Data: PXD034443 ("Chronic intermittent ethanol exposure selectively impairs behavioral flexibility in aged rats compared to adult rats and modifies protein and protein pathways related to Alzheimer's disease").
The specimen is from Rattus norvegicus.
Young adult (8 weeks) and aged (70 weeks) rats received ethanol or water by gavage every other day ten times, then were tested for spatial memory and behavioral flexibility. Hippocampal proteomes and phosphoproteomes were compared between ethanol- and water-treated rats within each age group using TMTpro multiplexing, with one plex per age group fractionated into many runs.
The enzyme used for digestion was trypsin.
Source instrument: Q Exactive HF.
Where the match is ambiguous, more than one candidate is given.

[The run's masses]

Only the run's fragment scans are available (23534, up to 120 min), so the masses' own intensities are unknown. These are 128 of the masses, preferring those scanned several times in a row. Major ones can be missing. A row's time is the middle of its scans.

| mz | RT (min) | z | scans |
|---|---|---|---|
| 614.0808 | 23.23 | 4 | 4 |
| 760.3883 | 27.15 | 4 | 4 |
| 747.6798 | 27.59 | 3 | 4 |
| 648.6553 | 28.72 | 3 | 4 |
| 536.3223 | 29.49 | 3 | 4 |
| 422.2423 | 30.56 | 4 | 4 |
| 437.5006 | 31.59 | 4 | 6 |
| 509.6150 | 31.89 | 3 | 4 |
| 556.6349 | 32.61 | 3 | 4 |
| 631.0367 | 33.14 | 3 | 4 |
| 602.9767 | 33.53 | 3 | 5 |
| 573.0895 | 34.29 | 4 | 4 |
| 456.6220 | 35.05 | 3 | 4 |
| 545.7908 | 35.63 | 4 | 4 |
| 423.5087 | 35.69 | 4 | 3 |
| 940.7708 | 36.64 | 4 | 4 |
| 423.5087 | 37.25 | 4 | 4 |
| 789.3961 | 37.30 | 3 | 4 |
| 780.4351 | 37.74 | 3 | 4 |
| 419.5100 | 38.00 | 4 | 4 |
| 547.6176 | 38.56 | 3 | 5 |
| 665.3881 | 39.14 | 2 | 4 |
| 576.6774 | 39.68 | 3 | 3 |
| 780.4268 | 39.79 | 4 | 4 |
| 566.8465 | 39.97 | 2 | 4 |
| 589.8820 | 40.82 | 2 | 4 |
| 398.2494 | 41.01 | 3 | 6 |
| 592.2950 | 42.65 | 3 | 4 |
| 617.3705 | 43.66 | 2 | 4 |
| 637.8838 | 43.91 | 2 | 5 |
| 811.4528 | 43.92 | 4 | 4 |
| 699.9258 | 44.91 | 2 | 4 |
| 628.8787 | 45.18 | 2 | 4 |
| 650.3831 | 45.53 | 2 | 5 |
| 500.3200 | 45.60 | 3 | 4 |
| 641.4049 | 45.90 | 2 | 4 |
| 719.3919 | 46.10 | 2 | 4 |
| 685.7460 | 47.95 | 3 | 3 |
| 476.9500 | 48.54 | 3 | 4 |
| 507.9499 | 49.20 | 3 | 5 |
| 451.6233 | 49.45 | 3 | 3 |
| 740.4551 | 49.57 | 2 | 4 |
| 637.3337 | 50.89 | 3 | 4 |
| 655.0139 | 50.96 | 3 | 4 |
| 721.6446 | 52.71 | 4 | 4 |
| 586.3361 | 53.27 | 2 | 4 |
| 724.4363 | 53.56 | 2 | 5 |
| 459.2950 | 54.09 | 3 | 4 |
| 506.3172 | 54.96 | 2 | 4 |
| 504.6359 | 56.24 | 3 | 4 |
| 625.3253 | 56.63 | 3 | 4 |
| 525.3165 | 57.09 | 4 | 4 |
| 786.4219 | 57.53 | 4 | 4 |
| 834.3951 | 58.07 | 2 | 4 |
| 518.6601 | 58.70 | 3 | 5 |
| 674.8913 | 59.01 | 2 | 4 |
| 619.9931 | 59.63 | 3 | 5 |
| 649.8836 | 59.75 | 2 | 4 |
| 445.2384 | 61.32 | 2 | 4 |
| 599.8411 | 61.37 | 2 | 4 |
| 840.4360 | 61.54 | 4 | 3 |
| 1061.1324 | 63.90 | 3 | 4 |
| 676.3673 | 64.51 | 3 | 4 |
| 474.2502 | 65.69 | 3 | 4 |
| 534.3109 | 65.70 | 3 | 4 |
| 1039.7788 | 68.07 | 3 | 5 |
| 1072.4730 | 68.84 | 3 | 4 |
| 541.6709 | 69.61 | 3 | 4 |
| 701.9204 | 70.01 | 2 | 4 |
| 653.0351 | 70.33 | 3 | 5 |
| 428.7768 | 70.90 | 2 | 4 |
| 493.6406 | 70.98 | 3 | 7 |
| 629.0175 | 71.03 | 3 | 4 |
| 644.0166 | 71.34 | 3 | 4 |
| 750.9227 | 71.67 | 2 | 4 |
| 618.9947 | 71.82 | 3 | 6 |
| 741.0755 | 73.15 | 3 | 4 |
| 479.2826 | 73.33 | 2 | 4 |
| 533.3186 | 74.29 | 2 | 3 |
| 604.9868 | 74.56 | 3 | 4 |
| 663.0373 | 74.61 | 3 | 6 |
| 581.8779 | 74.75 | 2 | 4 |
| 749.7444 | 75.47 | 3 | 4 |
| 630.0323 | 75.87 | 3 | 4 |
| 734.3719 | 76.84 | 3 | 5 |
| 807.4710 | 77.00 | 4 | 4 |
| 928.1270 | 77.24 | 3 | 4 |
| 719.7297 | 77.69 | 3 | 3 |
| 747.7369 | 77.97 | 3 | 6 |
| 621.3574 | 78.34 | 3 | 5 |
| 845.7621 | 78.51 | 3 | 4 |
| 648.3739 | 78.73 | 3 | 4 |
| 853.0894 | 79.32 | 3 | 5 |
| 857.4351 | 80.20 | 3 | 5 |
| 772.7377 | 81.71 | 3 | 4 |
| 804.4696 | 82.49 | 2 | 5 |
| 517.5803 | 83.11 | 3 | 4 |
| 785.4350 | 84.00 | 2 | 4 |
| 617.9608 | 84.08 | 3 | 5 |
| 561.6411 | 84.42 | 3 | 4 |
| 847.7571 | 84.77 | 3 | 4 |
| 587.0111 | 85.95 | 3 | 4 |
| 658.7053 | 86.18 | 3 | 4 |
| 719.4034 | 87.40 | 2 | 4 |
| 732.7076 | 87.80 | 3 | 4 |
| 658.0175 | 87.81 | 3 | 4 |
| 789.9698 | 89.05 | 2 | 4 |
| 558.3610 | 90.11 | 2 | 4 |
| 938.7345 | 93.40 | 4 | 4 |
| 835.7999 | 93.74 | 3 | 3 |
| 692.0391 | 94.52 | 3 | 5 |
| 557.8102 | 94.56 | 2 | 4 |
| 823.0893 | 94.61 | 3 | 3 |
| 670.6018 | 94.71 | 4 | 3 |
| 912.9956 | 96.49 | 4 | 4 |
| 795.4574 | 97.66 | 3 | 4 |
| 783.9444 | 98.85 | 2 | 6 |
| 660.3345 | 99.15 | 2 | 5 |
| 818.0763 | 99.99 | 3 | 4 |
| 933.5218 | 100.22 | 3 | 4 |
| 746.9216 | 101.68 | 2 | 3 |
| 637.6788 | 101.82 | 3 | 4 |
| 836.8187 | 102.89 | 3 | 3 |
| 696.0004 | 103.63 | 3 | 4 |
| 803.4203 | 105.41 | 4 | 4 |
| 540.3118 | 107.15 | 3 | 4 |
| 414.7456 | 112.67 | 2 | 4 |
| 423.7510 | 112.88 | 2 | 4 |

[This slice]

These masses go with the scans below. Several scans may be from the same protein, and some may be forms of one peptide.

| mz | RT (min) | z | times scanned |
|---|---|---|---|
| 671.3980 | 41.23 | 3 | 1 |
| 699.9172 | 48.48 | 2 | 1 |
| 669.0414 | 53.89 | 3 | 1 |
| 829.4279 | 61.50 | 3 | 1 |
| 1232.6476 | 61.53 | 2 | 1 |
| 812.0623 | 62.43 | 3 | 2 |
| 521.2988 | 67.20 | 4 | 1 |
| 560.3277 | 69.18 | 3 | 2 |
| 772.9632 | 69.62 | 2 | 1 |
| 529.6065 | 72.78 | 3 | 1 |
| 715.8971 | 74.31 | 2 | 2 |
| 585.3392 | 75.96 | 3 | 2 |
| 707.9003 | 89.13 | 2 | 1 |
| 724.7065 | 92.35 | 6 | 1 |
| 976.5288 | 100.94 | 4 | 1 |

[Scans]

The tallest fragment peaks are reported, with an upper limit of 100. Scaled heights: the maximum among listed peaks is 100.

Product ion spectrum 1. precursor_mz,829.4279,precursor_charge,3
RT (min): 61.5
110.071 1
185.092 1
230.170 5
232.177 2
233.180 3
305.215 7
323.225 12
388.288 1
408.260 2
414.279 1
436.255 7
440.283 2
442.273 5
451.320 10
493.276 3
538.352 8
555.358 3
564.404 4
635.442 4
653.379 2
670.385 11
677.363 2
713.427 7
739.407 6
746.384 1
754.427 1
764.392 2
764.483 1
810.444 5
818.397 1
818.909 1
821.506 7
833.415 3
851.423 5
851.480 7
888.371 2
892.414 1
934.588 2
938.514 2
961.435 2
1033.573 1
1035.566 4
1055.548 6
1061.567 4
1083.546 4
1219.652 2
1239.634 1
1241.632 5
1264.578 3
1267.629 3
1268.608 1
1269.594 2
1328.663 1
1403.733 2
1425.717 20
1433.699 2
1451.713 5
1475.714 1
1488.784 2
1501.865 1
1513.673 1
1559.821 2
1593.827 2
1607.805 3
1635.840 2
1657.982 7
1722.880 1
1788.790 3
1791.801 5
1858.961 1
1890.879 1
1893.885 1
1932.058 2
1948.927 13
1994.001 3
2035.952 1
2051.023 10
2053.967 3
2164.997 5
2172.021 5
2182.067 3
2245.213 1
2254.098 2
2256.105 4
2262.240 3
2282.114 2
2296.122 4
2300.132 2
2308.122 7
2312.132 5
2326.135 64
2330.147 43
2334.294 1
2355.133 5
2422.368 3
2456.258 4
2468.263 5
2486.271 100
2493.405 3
Fragment matches: nothing assigned
Matches: not identified

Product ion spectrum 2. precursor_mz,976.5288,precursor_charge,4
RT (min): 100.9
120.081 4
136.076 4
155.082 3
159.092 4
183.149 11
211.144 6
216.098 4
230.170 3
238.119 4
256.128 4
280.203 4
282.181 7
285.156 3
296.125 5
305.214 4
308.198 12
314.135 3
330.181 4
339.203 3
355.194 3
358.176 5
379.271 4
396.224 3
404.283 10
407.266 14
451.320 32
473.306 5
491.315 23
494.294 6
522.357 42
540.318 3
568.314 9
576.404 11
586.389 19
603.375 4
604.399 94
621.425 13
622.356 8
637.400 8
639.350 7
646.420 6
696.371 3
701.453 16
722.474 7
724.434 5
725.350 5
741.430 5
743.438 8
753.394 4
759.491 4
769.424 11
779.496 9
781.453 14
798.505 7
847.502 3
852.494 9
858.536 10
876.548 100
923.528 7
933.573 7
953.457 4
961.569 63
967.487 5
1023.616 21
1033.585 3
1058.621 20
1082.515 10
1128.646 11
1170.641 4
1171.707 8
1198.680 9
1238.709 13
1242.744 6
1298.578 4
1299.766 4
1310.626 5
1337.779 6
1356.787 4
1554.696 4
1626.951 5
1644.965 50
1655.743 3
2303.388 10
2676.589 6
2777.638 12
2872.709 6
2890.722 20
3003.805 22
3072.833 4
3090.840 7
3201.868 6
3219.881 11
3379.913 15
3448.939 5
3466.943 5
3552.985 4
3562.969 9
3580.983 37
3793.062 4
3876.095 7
Fragment matches:
ion	m/z
y1	451.320
y2	522.357
y3	621.425
y4	722.474
y5	779.496
y6	876.548
y7	1023.616
y9	1238.709
y10	1337.779
y13	1644.965
b1	404.283
b2	491.315
b3	604.399
b4	701.453
b5	798.505
b6	961.569
b7	1058.621
b8	1171.707
b9	1242.744
b10	1299.766
b11	1356.787
y6-H2O	858.536
y13-H2O	1626.951
b2-H2O	473.306
b3-H2O	586.389
a3	576.404
a6	933.573
int(PG)	155.082
int(IP-CO)	183.149
int(IP)	211.144
int(SQ)	216.098
int(PGT-H2O)	238.119
int(PGT)	256.128
int(PIA)	282.181
int(AGGV)	285.156
int(DTP-H2O)	296.125
int(IPP)	308.198
int(DTP)	314.135
int(PIAG)	339.203
int(PPY)	358.176
int(PIAGG)	396.224
int(PPIV)	407.266
int(PPIVS)	494.294
int(PPYPI)	568.314
int(PPIVSQ)	622.356
int(PPYPIA)	639.350
imm. F	120.081
imm. Y	136.076
tag ion	305.214
Matches:
* (tmtpro)-VSIPPYPIAGGVDDLDEDTPPIVSQFPGTVAK(tmtpro) (near certain, 99%)

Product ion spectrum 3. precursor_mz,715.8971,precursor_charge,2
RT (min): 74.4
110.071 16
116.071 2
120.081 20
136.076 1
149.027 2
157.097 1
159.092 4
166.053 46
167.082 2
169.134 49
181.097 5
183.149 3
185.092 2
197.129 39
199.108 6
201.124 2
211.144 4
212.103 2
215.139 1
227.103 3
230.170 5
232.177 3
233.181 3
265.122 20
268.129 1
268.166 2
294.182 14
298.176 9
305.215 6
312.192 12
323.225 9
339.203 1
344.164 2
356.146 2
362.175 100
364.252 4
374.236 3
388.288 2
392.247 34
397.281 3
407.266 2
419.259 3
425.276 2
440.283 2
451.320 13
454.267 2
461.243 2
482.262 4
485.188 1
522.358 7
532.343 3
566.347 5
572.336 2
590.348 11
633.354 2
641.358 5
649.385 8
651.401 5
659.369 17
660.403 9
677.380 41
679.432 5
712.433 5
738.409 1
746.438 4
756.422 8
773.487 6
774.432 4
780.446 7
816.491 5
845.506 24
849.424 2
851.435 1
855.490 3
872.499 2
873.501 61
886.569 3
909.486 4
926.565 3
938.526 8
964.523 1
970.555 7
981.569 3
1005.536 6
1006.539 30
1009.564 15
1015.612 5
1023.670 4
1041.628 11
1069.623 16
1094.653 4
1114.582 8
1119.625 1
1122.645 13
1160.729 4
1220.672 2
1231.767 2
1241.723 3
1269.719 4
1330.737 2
Fragment matches:
ion	m/z
y1	166.053
y2	265.122
y3	362.175
y4	461.243
b1	392.247
b3	590.348
b4	677.380
b5	774.432
b6	873.501
b7	970.555
b8	1069.623
y2-CH4SO	201.124
y3-CH4SO	298.176
y3-H2O	344.164
b3-H2O	572.336
b4-H2O	659.369
b5-H2O	756.422
b6-H2O	855.490
a1	364.252
a4	649.385
a5	746.438
a6	845.506
a8	1041.628
int(SP-CO)	157.097
int(SP-H2O)	167.082
int(PV-CO)	169.134
int(PT-H2O)	181.097
int(SP)	185.092
int(PV)	197.129
int(PT)	199.108
int(PVP)	294.182
int(PTSPV)	482.262
tag ion	305.215
Matches:
* (tmtpro)-SPTSPVPVPVM(ox) (near certain, 99%)

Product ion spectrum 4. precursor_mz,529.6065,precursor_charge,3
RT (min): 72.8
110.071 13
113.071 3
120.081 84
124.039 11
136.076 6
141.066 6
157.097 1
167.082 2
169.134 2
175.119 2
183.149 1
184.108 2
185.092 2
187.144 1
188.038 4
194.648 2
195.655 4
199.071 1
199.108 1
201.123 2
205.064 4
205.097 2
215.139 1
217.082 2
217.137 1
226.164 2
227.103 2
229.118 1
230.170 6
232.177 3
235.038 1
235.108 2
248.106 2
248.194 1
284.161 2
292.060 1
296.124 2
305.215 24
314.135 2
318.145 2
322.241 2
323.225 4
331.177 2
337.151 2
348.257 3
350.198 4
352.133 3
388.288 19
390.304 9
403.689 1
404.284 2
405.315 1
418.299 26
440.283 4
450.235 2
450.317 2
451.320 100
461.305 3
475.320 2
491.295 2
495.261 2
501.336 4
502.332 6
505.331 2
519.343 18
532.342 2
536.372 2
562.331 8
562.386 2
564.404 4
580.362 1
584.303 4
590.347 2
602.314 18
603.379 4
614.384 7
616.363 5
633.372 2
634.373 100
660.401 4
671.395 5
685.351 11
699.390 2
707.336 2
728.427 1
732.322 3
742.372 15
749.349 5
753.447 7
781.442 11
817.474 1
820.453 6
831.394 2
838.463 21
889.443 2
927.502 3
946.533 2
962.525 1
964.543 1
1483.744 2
Fragment matches:
ion	m/z
y1	451.320
y1^2	226.164
y2	602.314
y3	749.349
y4^2	403.689
b1	418.299
b2	519.343
b3	634.373
b4	781.442
b5	838.463
y2-H2O	584.303
y3-CH4SO	685.351
y3-NH3	732.322
y4-CH4SO	742.372
y5-CH4SO	889.443
b2-H2O	501.336
b3-H2O	616.363
b5-H2O	820.453
a1	390.304
a4	753.447
int(TD-H2O)	199.071
int(GM(ox))	205.064
int(FG)	205.097
int(TD)	217.082
int(FGM(ox))	352.133
imm. F	120.081
tag ion	305.215
Matches:
* (tmtpro)-ITDFGM(ox)C(triox)K(tmtpro) (very likely, 90%)

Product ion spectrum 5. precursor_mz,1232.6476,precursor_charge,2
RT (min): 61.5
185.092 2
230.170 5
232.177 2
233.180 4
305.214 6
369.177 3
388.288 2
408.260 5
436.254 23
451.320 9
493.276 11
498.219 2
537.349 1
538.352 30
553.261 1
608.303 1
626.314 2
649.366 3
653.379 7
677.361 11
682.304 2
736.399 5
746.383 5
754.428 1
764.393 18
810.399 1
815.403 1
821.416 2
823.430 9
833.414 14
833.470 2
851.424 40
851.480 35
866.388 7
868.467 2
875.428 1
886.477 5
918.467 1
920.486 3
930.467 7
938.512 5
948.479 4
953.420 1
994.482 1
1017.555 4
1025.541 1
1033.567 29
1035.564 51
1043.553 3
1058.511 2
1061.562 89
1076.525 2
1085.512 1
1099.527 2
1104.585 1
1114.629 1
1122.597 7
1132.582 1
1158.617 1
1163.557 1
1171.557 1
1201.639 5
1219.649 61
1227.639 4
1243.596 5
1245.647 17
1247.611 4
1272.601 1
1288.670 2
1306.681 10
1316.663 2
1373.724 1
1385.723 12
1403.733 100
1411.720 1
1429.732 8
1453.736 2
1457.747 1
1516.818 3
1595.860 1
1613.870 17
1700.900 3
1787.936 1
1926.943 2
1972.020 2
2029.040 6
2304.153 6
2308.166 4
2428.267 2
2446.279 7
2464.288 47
Fragment matches:
ion	m/z
y1	451.320
y2	538.352
y3	653.379
y4	754.428
y5	851.480
y6	938.512
y7	1035.564
y8	1122.597
y9	1219.649
y10	1306.681
y11	1403.733
y12	1516.818
y13	1613.870
y14	1700.900
y15	1787.936
y17	1972.020
y18	2029.040
b1	436.254
b2	493.276
b4	677.361
b5	764.393
b6	851.424
b7	948.479
b8	1061.562
b9	1158.617
b10	1245.647
b12	1429.732
b17	1926.943
y5-H2O	833.470
y7-H2O	1017.555
y8-H2O	1104.585
y9-H2O	1201.639
y10-H2O	1288.670
y11-H2O	1385.723
y13-H2O	1595.860
b5-H2O	746.383
b6-H2O	833.414
b7-H2O	930.467
b8-H2O	1043.553
b10-H2O	1227.639
b12-H2O	1411.720
a1	408.260
a4	649.366
a5	736.399
a6	823.430
a7	920.486
a8	1033.567
prec	2464.288
int(PS)	185.092
int(PSPS)	369.177
int(PSPTD)	498.219
int(PSPSPS)	553.261
tag ion	305.214
Matches:
* (tmtpro)-MGPSSSPIPSPSPSPTDSK(tmtpro) (near certain, 99%)

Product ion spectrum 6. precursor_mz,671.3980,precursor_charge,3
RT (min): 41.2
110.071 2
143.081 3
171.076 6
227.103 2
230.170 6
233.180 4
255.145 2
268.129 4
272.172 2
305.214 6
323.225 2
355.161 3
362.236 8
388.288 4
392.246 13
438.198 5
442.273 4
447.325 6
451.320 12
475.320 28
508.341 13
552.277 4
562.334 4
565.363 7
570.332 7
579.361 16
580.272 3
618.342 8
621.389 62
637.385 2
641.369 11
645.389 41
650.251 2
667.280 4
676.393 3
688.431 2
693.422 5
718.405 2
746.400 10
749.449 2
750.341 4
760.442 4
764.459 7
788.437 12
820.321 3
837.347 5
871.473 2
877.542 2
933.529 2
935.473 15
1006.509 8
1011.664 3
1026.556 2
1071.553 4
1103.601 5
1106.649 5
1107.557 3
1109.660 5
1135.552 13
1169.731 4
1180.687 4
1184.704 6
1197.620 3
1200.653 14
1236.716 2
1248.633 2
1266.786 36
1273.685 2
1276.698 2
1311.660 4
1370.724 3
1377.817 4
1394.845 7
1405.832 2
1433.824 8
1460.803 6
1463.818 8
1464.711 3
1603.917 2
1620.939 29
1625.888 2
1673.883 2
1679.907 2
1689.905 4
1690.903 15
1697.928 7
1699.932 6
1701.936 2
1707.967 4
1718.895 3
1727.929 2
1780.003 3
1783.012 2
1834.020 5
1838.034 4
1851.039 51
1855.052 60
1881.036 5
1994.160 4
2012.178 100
Fragment matches:
ion	m/z
y2	272.172
y5	579.361
y6	1011.664
y8	1169.731
y9	1266.786
y10	1394.845
y12	1620.939
b1	392.246
b3	618.342
b4	746.400
b8	1433.824
y2-NH3	255.145
y5-NH3	562.334
y10-NH3	1377.817
y12-NH3	1603.917
a4	718.405
a8	1405.832
prec	2012.178
tag ion	305.214
Matches:
* (tmtpro)-SPEQPGTK(tmtpro)PPLPR (near certain, 99%)

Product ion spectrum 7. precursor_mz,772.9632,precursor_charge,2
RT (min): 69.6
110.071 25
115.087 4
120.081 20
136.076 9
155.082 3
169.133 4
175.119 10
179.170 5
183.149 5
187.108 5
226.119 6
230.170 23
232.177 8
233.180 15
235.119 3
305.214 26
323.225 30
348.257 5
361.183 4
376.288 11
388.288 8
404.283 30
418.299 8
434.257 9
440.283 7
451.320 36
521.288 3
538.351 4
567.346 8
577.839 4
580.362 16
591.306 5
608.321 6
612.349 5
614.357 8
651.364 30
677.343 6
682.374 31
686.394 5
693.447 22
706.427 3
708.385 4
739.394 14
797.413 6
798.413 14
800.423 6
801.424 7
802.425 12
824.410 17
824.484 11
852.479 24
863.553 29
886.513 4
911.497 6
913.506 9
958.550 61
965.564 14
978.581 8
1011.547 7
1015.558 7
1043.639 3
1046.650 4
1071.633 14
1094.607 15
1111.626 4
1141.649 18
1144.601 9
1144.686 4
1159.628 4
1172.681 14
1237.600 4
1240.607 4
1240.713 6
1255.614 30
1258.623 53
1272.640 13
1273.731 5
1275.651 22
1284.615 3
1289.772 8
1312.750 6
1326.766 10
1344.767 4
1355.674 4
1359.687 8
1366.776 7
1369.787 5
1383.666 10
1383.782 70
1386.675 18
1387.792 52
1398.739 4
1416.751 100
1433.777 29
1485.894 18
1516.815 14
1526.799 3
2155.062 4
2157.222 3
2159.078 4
Fragment matches:
ion	m/z
y1	451.320
y2	580.362
y3	693.447
y5	863.553
y6	978.581
y7	1141.649
b1	404.283
b2	567.346
b3	682.374
b4	739.394
b5	852.479
b6	965.564
b7	1094.607
a1	376.288
a5	824.484
imm. Y	136.076
tag ion	305.214
Matches:
* (tmtpro)-VYN(deam)GILEK(tmtpro) (near certain, 99%)

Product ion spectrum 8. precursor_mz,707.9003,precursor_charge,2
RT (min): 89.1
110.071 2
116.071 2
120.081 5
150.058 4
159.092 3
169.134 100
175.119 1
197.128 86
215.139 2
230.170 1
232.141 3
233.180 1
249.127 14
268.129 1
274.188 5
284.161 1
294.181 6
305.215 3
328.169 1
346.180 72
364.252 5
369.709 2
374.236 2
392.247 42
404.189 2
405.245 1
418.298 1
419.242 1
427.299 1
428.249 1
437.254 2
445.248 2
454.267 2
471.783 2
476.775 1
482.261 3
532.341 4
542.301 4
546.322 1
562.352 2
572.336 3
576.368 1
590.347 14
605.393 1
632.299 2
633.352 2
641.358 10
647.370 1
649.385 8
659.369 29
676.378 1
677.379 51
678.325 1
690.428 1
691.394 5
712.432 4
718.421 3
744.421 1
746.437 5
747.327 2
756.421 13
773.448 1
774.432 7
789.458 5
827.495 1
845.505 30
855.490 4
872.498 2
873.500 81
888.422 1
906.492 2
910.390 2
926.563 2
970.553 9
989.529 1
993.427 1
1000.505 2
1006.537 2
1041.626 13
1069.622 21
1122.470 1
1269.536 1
Relative to scan 3, the neutral mass is about 15.99 Da lighter. Shared peaks include scan 3's b1, b3, b4, b5, b6, b7 and b8. Moved by the same mass: scan 3's y1 to 150.058, y2 to 249.127, y3 to 346.180, y4 to 445.248.
Fragment matches:
ion	m/z
y1	150.058
y2	249.127
y3	346.180
y4	445.248
y5	542.301
b1	392.247
b3	590.347
b4	677.379
b5	774.432
b6	873.500
b7	970.553
b8	1069.622
y3-H2O	328.169
b3-H2O	572.336
b4-H2O	659.369
b5-H2O	756.421
b6-H2O	855.490
a1	364.252
a3	562.352
a4	649.385
a5	746.437
a6	845.505
a8	1041.626
int(PV-CO)	169.134
int(PV)	197.128
int(SPV)	284.161
int(PVP)	294.181
int(PTSPV)	482.261
tag ion	305.215
Matches:
* (tmtpro)-SPTSPVPVPVM (near certain, 99%)
Further peaks fit a co-eluting peptide: (tmtpro)-SLADVDTILAHTMGDVR (3+, m/z 706.71): y1 175.119, y2 274.188, b3 576.368, y6 678.325, b4 691.394, b7 1006.537

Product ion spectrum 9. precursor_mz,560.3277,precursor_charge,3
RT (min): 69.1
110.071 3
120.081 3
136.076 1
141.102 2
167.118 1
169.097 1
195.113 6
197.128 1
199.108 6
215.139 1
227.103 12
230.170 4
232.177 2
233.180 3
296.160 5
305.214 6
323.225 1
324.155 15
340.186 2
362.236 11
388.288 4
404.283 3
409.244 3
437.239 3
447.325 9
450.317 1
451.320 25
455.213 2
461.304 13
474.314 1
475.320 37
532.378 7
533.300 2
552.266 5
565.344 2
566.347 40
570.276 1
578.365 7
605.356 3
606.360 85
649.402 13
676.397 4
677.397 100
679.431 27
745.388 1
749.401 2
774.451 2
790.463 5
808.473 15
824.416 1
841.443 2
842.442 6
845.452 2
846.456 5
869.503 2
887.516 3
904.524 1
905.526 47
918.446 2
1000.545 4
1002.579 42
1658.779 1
Fragment matches:
ion	m/z
y1	451.320
y2	566.347
y3	679.431
y4	808.473
y5	905.526
y6	1002.579
b1	362.236
b2	475.320
b3	606.360
b4	677.397
b5	774.451
b7	1000.545
y4-H2O	790.463
y5-H2O	887.516
a2	447.325
a3	578.365
a4	649.402
int(AP-CO)	141.102
int(PP-CO)	167.118
int(AP)	169.097
int(PP)	195.113
int(PE-CO)	199.108
int(PE)	227.103
int(PPE)	324.155
int(PEI)	340.186
int(PPEI)	437.239
int(PEID)	455.213
int(PPEID)	552.266
tag ion	305.214
Matches:
* (tmtpro)-GIMAPPEIDK(tmtpro) (near certain, 99%)

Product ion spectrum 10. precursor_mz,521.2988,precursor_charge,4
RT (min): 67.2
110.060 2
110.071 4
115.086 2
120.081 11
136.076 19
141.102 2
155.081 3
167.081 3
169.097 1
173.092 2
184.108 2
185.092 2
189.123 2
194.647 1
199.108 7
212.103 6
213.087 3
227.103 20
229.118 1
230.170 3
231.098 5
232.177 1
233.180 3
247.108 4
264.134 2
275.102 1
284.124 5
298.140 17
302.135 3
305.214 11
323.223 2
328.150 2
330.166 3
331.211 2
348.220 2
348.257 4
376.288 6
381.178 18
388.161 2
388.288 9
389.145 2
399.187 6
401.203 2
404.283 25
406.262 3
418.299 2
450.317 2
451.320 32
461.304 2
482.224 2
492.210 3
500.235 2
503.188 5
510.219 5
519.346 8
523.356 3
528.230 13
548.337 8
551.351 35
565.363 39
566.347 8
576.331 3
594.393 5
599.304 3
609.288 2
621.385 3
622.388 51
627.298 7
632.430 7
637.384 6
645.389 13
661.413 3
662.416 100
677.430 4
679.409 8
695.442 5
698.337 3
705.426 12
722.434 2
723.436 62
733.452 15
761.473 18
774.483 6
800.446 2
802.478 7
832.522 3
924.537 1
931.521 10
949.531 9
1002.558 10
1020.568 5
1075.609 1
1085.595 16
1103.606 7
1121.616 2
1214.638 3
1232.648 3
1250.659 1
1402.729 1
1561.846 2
Fragment matches:
ion	m/z
y1	451.320
y2	565.363
y3	662.416
y4	733.452
y5	832.522
b1	404.283
b2	551.351
b3	622.388
b4	723.436
b6	949.531
b7	1020.568
b8	1121.616
b9	1250.659
y2-NH3	548.337
y3-NH3	645.389
b4-H2O	705.426
b5-H2O	802.478
b6-H2O	931.521
b7-H2O	1002.558
b8-H2O	1103.606
b9-H2O	1232.648
a1	376.288
a2	523.356
a3	594.393
a4	695.442
int(AP-CO)	141.102
int(AT-H2O)	155.081
int(AP)	169.097
int(AT)	173.092
int(PN-CO)	184.108
int(TP)	199.108
int(PN)	212.103
int(TE-H2O)	213.087
int(PE)	227.103
int(EV)	229.118
int(TE)	231.098
int(EAT-H2O)	284.124
int(PEA)	298.140
int(EAT)	302.135
int(TPE)	328.150
int(TEV)	330.166
int(ATPE)	399.187
int(ATEV)	401.203
int(PEATE)	528.230
int(PEATEV)	627.298
imm. F	120.081
tag ion	305.214
Matches:
* (tmtpro)-VFATPEATEVAPNK(tmtpro) (near certain, 99%)

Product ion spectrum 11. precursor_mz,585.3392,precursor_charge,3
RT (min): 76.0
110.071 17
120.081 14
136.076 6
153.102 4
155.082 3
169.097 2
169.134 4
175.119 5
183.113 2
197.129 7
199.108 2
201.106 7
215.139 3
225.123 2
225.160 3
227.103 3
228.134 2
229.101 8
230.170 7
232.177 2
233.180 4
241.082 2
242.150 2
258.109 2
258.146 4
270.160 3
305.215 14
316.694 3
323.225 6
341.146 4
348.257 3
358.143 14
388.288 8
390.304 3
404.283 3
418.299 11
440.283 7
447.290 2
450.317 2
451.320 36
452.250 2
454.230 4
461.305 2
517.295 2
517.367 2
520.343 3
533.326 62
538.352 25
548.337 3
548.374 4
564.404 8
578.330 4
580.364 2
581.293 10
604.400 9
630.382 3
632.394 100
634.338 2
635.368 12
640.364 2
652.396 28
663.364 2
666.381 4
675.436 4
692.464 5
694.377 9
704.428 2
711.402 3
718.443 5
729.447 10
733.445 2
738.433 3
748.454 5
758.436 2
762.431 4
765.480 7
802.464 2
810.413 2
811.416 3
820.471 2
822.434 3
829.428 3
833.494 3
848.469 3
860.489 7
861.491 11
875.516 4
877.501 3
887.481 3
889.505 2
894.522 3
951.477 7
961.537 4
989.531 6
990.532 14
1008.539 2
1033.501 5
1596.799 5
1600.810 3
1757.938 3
Fragment matches:
ion	m/z
y1	451.320
y2	538.352
y3	652.396
y4	765.480
y5	894.522
b1	418.299
b2	533.326
b3	632.394
b4	729.447
b5	860.489
b6	989.531
y2-H2O	520.343
y3-NH3	635.368
y4-NH3	748.454
y5-NH3	877.501
y6-NH3	1008.539
a1	390.304
a3	604.400
a6	961.537
int(VP-CO)	169.134
int(VP)	197.129
int(PM-CO)	201.106
int(LN)	228.134
int(PM)	229.101
int(PME)	358.143
tag ion	305.215
Matches:
* (tmtpro)-LDVPMELNSK(tmtpro) (near certain, 99%)

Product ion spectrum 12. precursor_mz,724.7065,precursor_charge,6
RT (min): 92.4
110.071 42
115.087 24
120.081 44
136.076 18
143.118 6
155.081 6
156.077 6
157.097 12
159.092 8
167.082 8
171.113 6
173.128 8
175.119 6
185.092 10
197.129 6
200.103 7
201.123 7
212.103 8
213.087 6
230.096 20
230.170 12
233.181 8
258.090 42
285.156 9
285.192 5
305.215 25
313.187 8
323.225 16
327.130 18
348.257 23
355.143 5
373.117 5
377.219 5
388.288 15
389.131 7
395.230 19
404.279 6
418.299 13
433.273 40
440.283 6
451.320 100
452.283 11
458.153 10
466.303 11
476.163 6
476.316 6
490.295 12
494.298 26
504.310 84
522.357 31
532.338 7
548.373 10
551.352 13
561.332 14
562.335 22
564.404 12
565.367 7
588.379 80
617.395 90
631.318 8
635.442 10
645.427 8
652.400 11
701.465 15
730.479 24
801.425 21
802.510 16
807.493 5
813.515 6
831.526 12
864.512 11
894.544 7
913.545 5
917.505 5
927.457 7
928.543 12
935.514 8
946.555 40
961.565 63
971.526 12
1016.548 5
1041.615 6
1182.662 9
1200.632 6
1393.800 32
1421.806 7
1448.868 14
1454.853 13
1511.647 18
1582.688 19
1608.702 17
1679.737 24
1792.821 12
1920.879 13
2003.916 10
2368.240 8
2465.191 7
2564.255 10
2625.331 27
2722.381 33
Fragment matches:
ion	m/z
y1	451.320
y2	588.379
y3	701.465
y4	802.510
y17	2368.240
y19	2625.331
y20	2722.381
b1	433.273
b2	504.310
b3	617.395
b4	730.479
b5	831.526
b6	946.555
y5-NH3	913.545
b5-H2O	813.515
b6-H2O	928.543
a2	476.316
int(SP-CO)	157.097
int(SP-H2O)	167.082
int(SL-CO)	173.128
int(SP)	185.092
int(SL)	201.123
int(DP)	213.087
int(PC(cam)-CO)	230.096
int(PC(cam))	258.090
int(ALQ)	313.187
int(PPC(cam))	355.143
int(DPC(cam))	373.117
int(PC(cam)M)	389.131
int(LSPP)	395.230
int(PC(cam)MS)	476.163
imm. H	110.071
imm. F	120.081
tag ion	305.215
Matches:
* (tmtpro)-QALLTDPC(cam)MSLSPPC(cam)FTEEDRFSLEALQTIHK(tmtpro) (very likely, 90%)

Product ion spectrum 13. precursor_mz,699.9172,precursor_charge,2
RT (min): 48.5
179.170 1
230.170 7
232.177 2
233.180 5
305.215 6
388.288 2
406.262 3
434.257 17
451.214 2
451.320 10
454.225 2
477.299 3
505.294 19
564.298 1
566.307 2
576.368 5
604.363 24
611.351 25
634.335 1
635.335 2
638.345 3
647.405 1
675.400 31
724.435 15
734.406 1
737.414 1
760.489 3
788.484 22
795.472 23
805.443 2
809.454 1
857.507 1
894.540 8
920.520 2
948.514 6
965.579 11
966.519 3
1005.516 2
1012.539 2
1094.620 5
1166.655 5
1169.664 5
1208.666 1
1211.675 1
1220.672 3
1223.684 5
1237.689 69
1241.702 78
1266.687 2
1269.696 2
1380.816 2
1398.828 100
Fragment matches:
ion	m/z
y1	451.320
y2	611.351
y3	724.435
y4	795.472
y5	894.540
y6	965.579
b1	434.257
b2	505.294
b3	604.363
b4	675.400
b5	788.484
b6	948.514
a1	406.262
a2	477.299
a3	576.368
a4	647.405
a5	760.489
a6	920.520
prec	1398.828
tag ion	305.215
Matches:
* (tmtpro)-EAVAIC(cam)K(tmtpro) (near certain, 99%)

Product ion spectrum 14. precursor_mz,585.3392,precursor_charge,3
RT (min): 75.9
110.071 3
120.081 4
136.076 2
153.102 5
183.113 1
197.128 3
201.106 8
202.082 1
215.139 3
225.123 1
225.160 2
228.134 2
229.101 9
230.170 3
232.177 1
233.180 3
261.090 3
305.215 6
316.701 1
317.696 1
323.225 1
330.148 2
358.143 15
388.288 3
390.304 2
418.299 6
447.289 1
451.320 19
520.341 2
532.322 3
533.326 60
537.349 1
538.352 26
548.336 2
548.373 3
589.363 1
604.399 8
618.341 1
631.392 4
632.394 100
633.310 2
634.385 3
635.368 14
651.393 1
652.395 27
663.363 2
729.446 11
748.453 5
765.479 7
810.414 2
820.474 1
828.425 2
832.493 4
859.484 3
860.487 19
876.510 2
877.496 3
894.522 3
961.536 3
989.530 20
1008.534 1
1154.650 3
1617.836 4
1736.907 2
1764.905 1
The same precursor as scan 11 and at about the same time. Recurring here: scan 11's b4, b5, b6, y1, y2, y3, y4 and y5.
Fragment matches:
ion	m/z
y1	451.320
y2	538.352
y3	652.395
y4	765.479
y5	894.522
b1	418.299
b2	533.326
b3	632.394
b4	729.446
b5	860.487
b6	989.530
y2-H2O	520.341
y3-H2O	634.385
y3-NH3	635.368
y3-H2O^2	317.696
y4-NH3	748.453
y5-H2O	876.510
y5-NH3	877.496
y6-NH3	1008.534
a1	390.304
a3	604.399
a5	832.493
a6	961.536
int(VP)	197.128
int(PM-CO)	201.106
int(NS)	202.082
int(LN)	228.134
int(PM)	229.101
int(ME)	261.090
int(PME)	358.143
tag ion	305.215
Matches:
* (tmtpro)-LDVPMELNSK(tmtpro) (near certain, 99%)

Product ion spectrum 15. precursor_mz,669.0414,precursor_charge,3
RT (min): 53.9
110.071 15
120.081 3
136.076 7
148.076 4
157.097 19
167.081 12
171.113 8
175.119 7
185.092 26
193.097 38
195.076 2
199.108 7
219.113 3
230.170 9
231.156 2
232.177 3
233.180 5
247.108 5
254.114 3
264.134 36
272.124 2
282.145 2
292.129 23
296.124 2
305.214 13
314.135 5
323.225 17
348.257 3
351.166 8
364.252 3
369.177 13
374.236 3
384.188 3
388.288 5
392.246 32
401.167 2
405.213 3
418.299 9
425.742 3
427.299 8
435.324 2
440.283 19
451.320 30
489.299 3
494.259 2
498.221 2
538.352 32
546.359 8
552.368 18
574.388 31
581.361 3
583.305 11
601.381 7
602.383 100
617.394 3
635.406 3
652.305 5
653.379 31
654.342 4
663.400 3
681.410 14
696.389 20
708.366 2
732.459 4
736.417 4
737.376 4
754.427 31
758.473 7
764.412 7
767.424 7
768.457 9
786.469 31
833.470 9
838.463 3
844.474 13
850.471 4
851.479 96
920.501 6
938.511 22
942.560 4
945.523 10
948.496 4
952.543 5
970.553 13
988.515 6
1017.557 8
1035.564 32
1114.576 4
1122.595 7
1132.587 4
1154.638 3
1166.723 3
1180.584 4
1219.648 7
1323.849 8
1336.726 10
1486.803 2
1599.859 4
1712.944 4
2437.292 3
Compared with scan 5, the neutral mass is about 459.18 Da lighter. Shared peaks include scan 5's y2, y3, y4, y5, y6, y7, y8 and y9. Moved by the same mass: that scan's b6 to 392.246 (b1 here), b7 to 489.299 (b2 here), b8 to 602.383 (b3 here), b10 to 786.469 (b5 here), b12 to 970.553 (b7 here).
Fragment matches:
ion	m/z
y1	451.320
y2	538.352
y3	653.379
y4	754.427
y5	851.479
y6	938.511
y7	1035.564
y8	1122.595
y9	1219.648
b1	392.246
b2	489.299
b3	602.383
b5	786.469
b7	970.553
b9	1154.638
y4-H2O	736.417
y5-H2O	833.470
y6-H2O	920.501
y7-H2O	1017.557
b5-H2O	768.457
b7-H2O	952.543
a1	364.252
a3	574.388
a5	758.473
a7	942.560
int(PS-CO)	157.097
int(PS-H2O)	167.081
int(PT-CO)	171.113
int(PS)	185.092
int(PT)	199.108
int(SPS-H2O)	254.114
int(PSP-H2O)	264.134
int(SPS)	272.124
int(PSP)	282.145
int(PTD-H2O)	296.124
int(PTD)	314.135
int(PSPS)	369.177
int(SPTD)	401.167
int(PSPTD)	498.221
tag ion	305.214
Matches:
* (tmtpro)-SPIPSPSPSPTDSK(tmtpro) (near certain, 99%)

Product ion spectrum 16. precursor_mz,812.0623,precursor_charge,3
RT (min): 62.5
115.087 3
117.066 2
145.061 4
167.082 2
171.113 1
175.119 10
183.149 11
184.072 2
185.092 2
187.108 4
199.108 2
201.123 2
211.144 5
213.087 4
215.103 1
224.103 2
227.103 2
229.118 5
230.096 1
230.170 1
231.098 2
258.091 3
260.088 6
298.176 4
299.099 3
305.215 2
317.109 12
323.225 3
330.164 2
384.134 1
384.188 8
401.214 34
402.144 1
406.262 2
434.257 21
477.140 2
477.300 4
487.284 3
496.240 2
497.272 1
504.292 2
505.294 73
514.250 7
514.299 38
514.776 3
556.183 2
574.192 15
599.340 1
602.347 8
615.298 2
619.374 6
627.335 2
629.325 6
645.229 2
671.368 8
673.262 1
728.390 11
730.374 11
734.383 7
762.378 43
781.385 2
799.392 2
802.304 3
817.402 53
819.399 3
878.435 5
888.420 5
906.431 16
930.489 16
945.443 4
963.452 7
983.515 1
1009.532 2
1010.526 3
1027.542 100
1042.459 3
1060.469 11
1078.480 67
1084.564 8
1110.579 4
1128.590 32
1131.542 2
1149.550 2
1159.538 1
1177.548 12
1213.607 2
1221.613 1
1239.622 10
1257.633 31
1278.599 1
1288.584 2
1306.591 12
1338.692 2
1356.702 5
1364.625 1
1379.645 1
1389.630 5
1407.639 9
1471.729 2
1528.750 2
Fragment matches:
ion	m/z
y1	175.119
y3	401.214
y4	514.299
y5	629.325
y6	730.374
y7	817.402
y8	930.489
y9	1027.542
y10	1128.590
y11	1257.633
y12	1356.702
y13	1471.729
y14	1528.750
b1	434.257
b2	505.294
b3	602.347
b4	762.378
b5	819.399
b6	906.431
b7	963.452
b8	1078.480
b9	1177.548
b10	1306.591
b11	1407.639
y3-NH3	384.188
y4-NH3	497.272
y7-H2O	799.392
y9-H2O	1009.532
y10-H2O	1110.579
y11-H2O	1239.622
y12-H2O	1338.692
b2-H2O	487.284
b6-H2O	888.420
b7-H2O	945.443
b8-H2O	1060.469
b9-H2O	1159.538
b10-H2O	1288.584
b11-H2O	1389.630
a1	406.262
a2	477.300
a4	734.383
a6	878.435
a9	1149.550
a10	1278.599
a11	1379.645
int(GS-CO)	117.066
int(GS)	145.061
int(TP-CO)	171.113
int(PL-CO)	183.149
int(DV-CO)	187.108
int(TP)	199.108
int(LS)	201.123
int(PL)	211.144
int(ET-H2O)	213.087
int(DV)	215.103
int(PE)	227.103
int(VE)	229.118
int(PC(cam)-CO)	230.096
int(ET)	231.098
int(PC(cam))	258.091
int(SGD)	260.088
int(PLS)	298.176
int(GSGD)	317.109
int(VET)	330.164
int(PC(cam)GS)	402.144
int(PLSTD)	514.250
int(PC(cam)GSGD)	574.192
int(PLSTDI)	627.335
tag ion	305.215
Matches:
* (tmtpro)-EAPC(cam)GSGDVETPLSTDIPER (near certain, 99%)

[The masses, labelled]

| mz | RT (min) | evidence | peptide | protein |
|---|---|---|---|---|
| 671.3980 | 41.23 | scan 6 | (tmtpro)-SPEQPGTK(tmtpro)PPLPR | Cracdl |
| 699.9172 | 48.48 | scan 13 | (tmtpro)-EAVAIC(cam)K(tmtpro) | Prkcg (or a close relative) |
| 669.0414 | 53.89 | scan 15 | (tmtpro)-SPIPSPSPSPTDSK(tmtpro) | Prkcg |
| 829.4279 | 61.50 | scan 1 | unassigned | - |
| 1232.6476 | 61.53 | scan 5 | (tmtpro)-MGPSSSPIPSPSPSPTDSK(tmtpro) | Prkcg |
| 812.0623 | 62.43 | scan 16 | (tmtpro)-EAPC(cam)GSGDVETPLSTDIPER | Cracdl |
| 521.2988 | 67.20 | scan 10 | (tmtpro)-VFATPEATEVAPNK(tmtpro) | Bcam |
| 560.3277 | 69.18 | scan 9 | (tmtpro)-GIMAPPEIDK(tmtpro) | Cracdl |
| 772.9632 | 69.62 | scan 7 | (tmtpro)-VYN(deam)GILEK(tmtpro) | Stim2 |
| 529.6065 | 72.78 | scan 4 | (tmtpro)-ITDFGM(ox)C(triox)K(tmtpro) | Prkcg |
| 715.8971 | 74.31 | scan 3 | (tmtpro)-SPTSPVPVPVM(ox) | Prkcg |
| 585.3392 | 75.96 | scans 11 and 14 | (tmtpro)-LDVPMELNSK(tmtpro) | Bcam |
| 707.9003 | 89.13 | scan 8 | (tmtpro)-SPTSPVPVPVM | Prkcg |
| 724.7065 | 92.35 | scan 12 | (tmtpro)-QALLTDPC(cam)MSLSPPC(cam)FTEEDRFSLEALQTIHK(tmtpro) | Stim2 |
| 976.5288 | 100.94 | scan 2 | (tmtpro)-VSIPPYPIAGGVDDLDEDTPPIVSQFPGTVAK(tmtpro) | Stim2 |

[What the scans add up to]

- Scans 2, 7 and 12: 3 peptides of Stromal interaction molecule 2 (Stim2, A0A8I6A6S4). These scans cover residues 112-143, 544-575 and 741-748 of its 817 residues.
- Scans 3, 4, 5, 8, 13 and 15: 5 peptides of Protein kinase C gamma type (Prkcg, P63319). These scans cover residues 317-335, 496-503, 581-587 and 687-697 of its 697 residues. 1 of the peptides could also come from a close relative.
- Scans 6, 9 and 16: 3 peptides of CRACD like (Cracdl, A0A8I6AQQ3). These scans cover residues 421-440, 608-617 and 945-957 of its 1160 residues.
- Scans 10, 11 and 14: 2 peptides of Basal cell adhesion molecule (Bcam, Q9ESS6). These scans cover residues 137-150 and 186-195 of its 624 residues.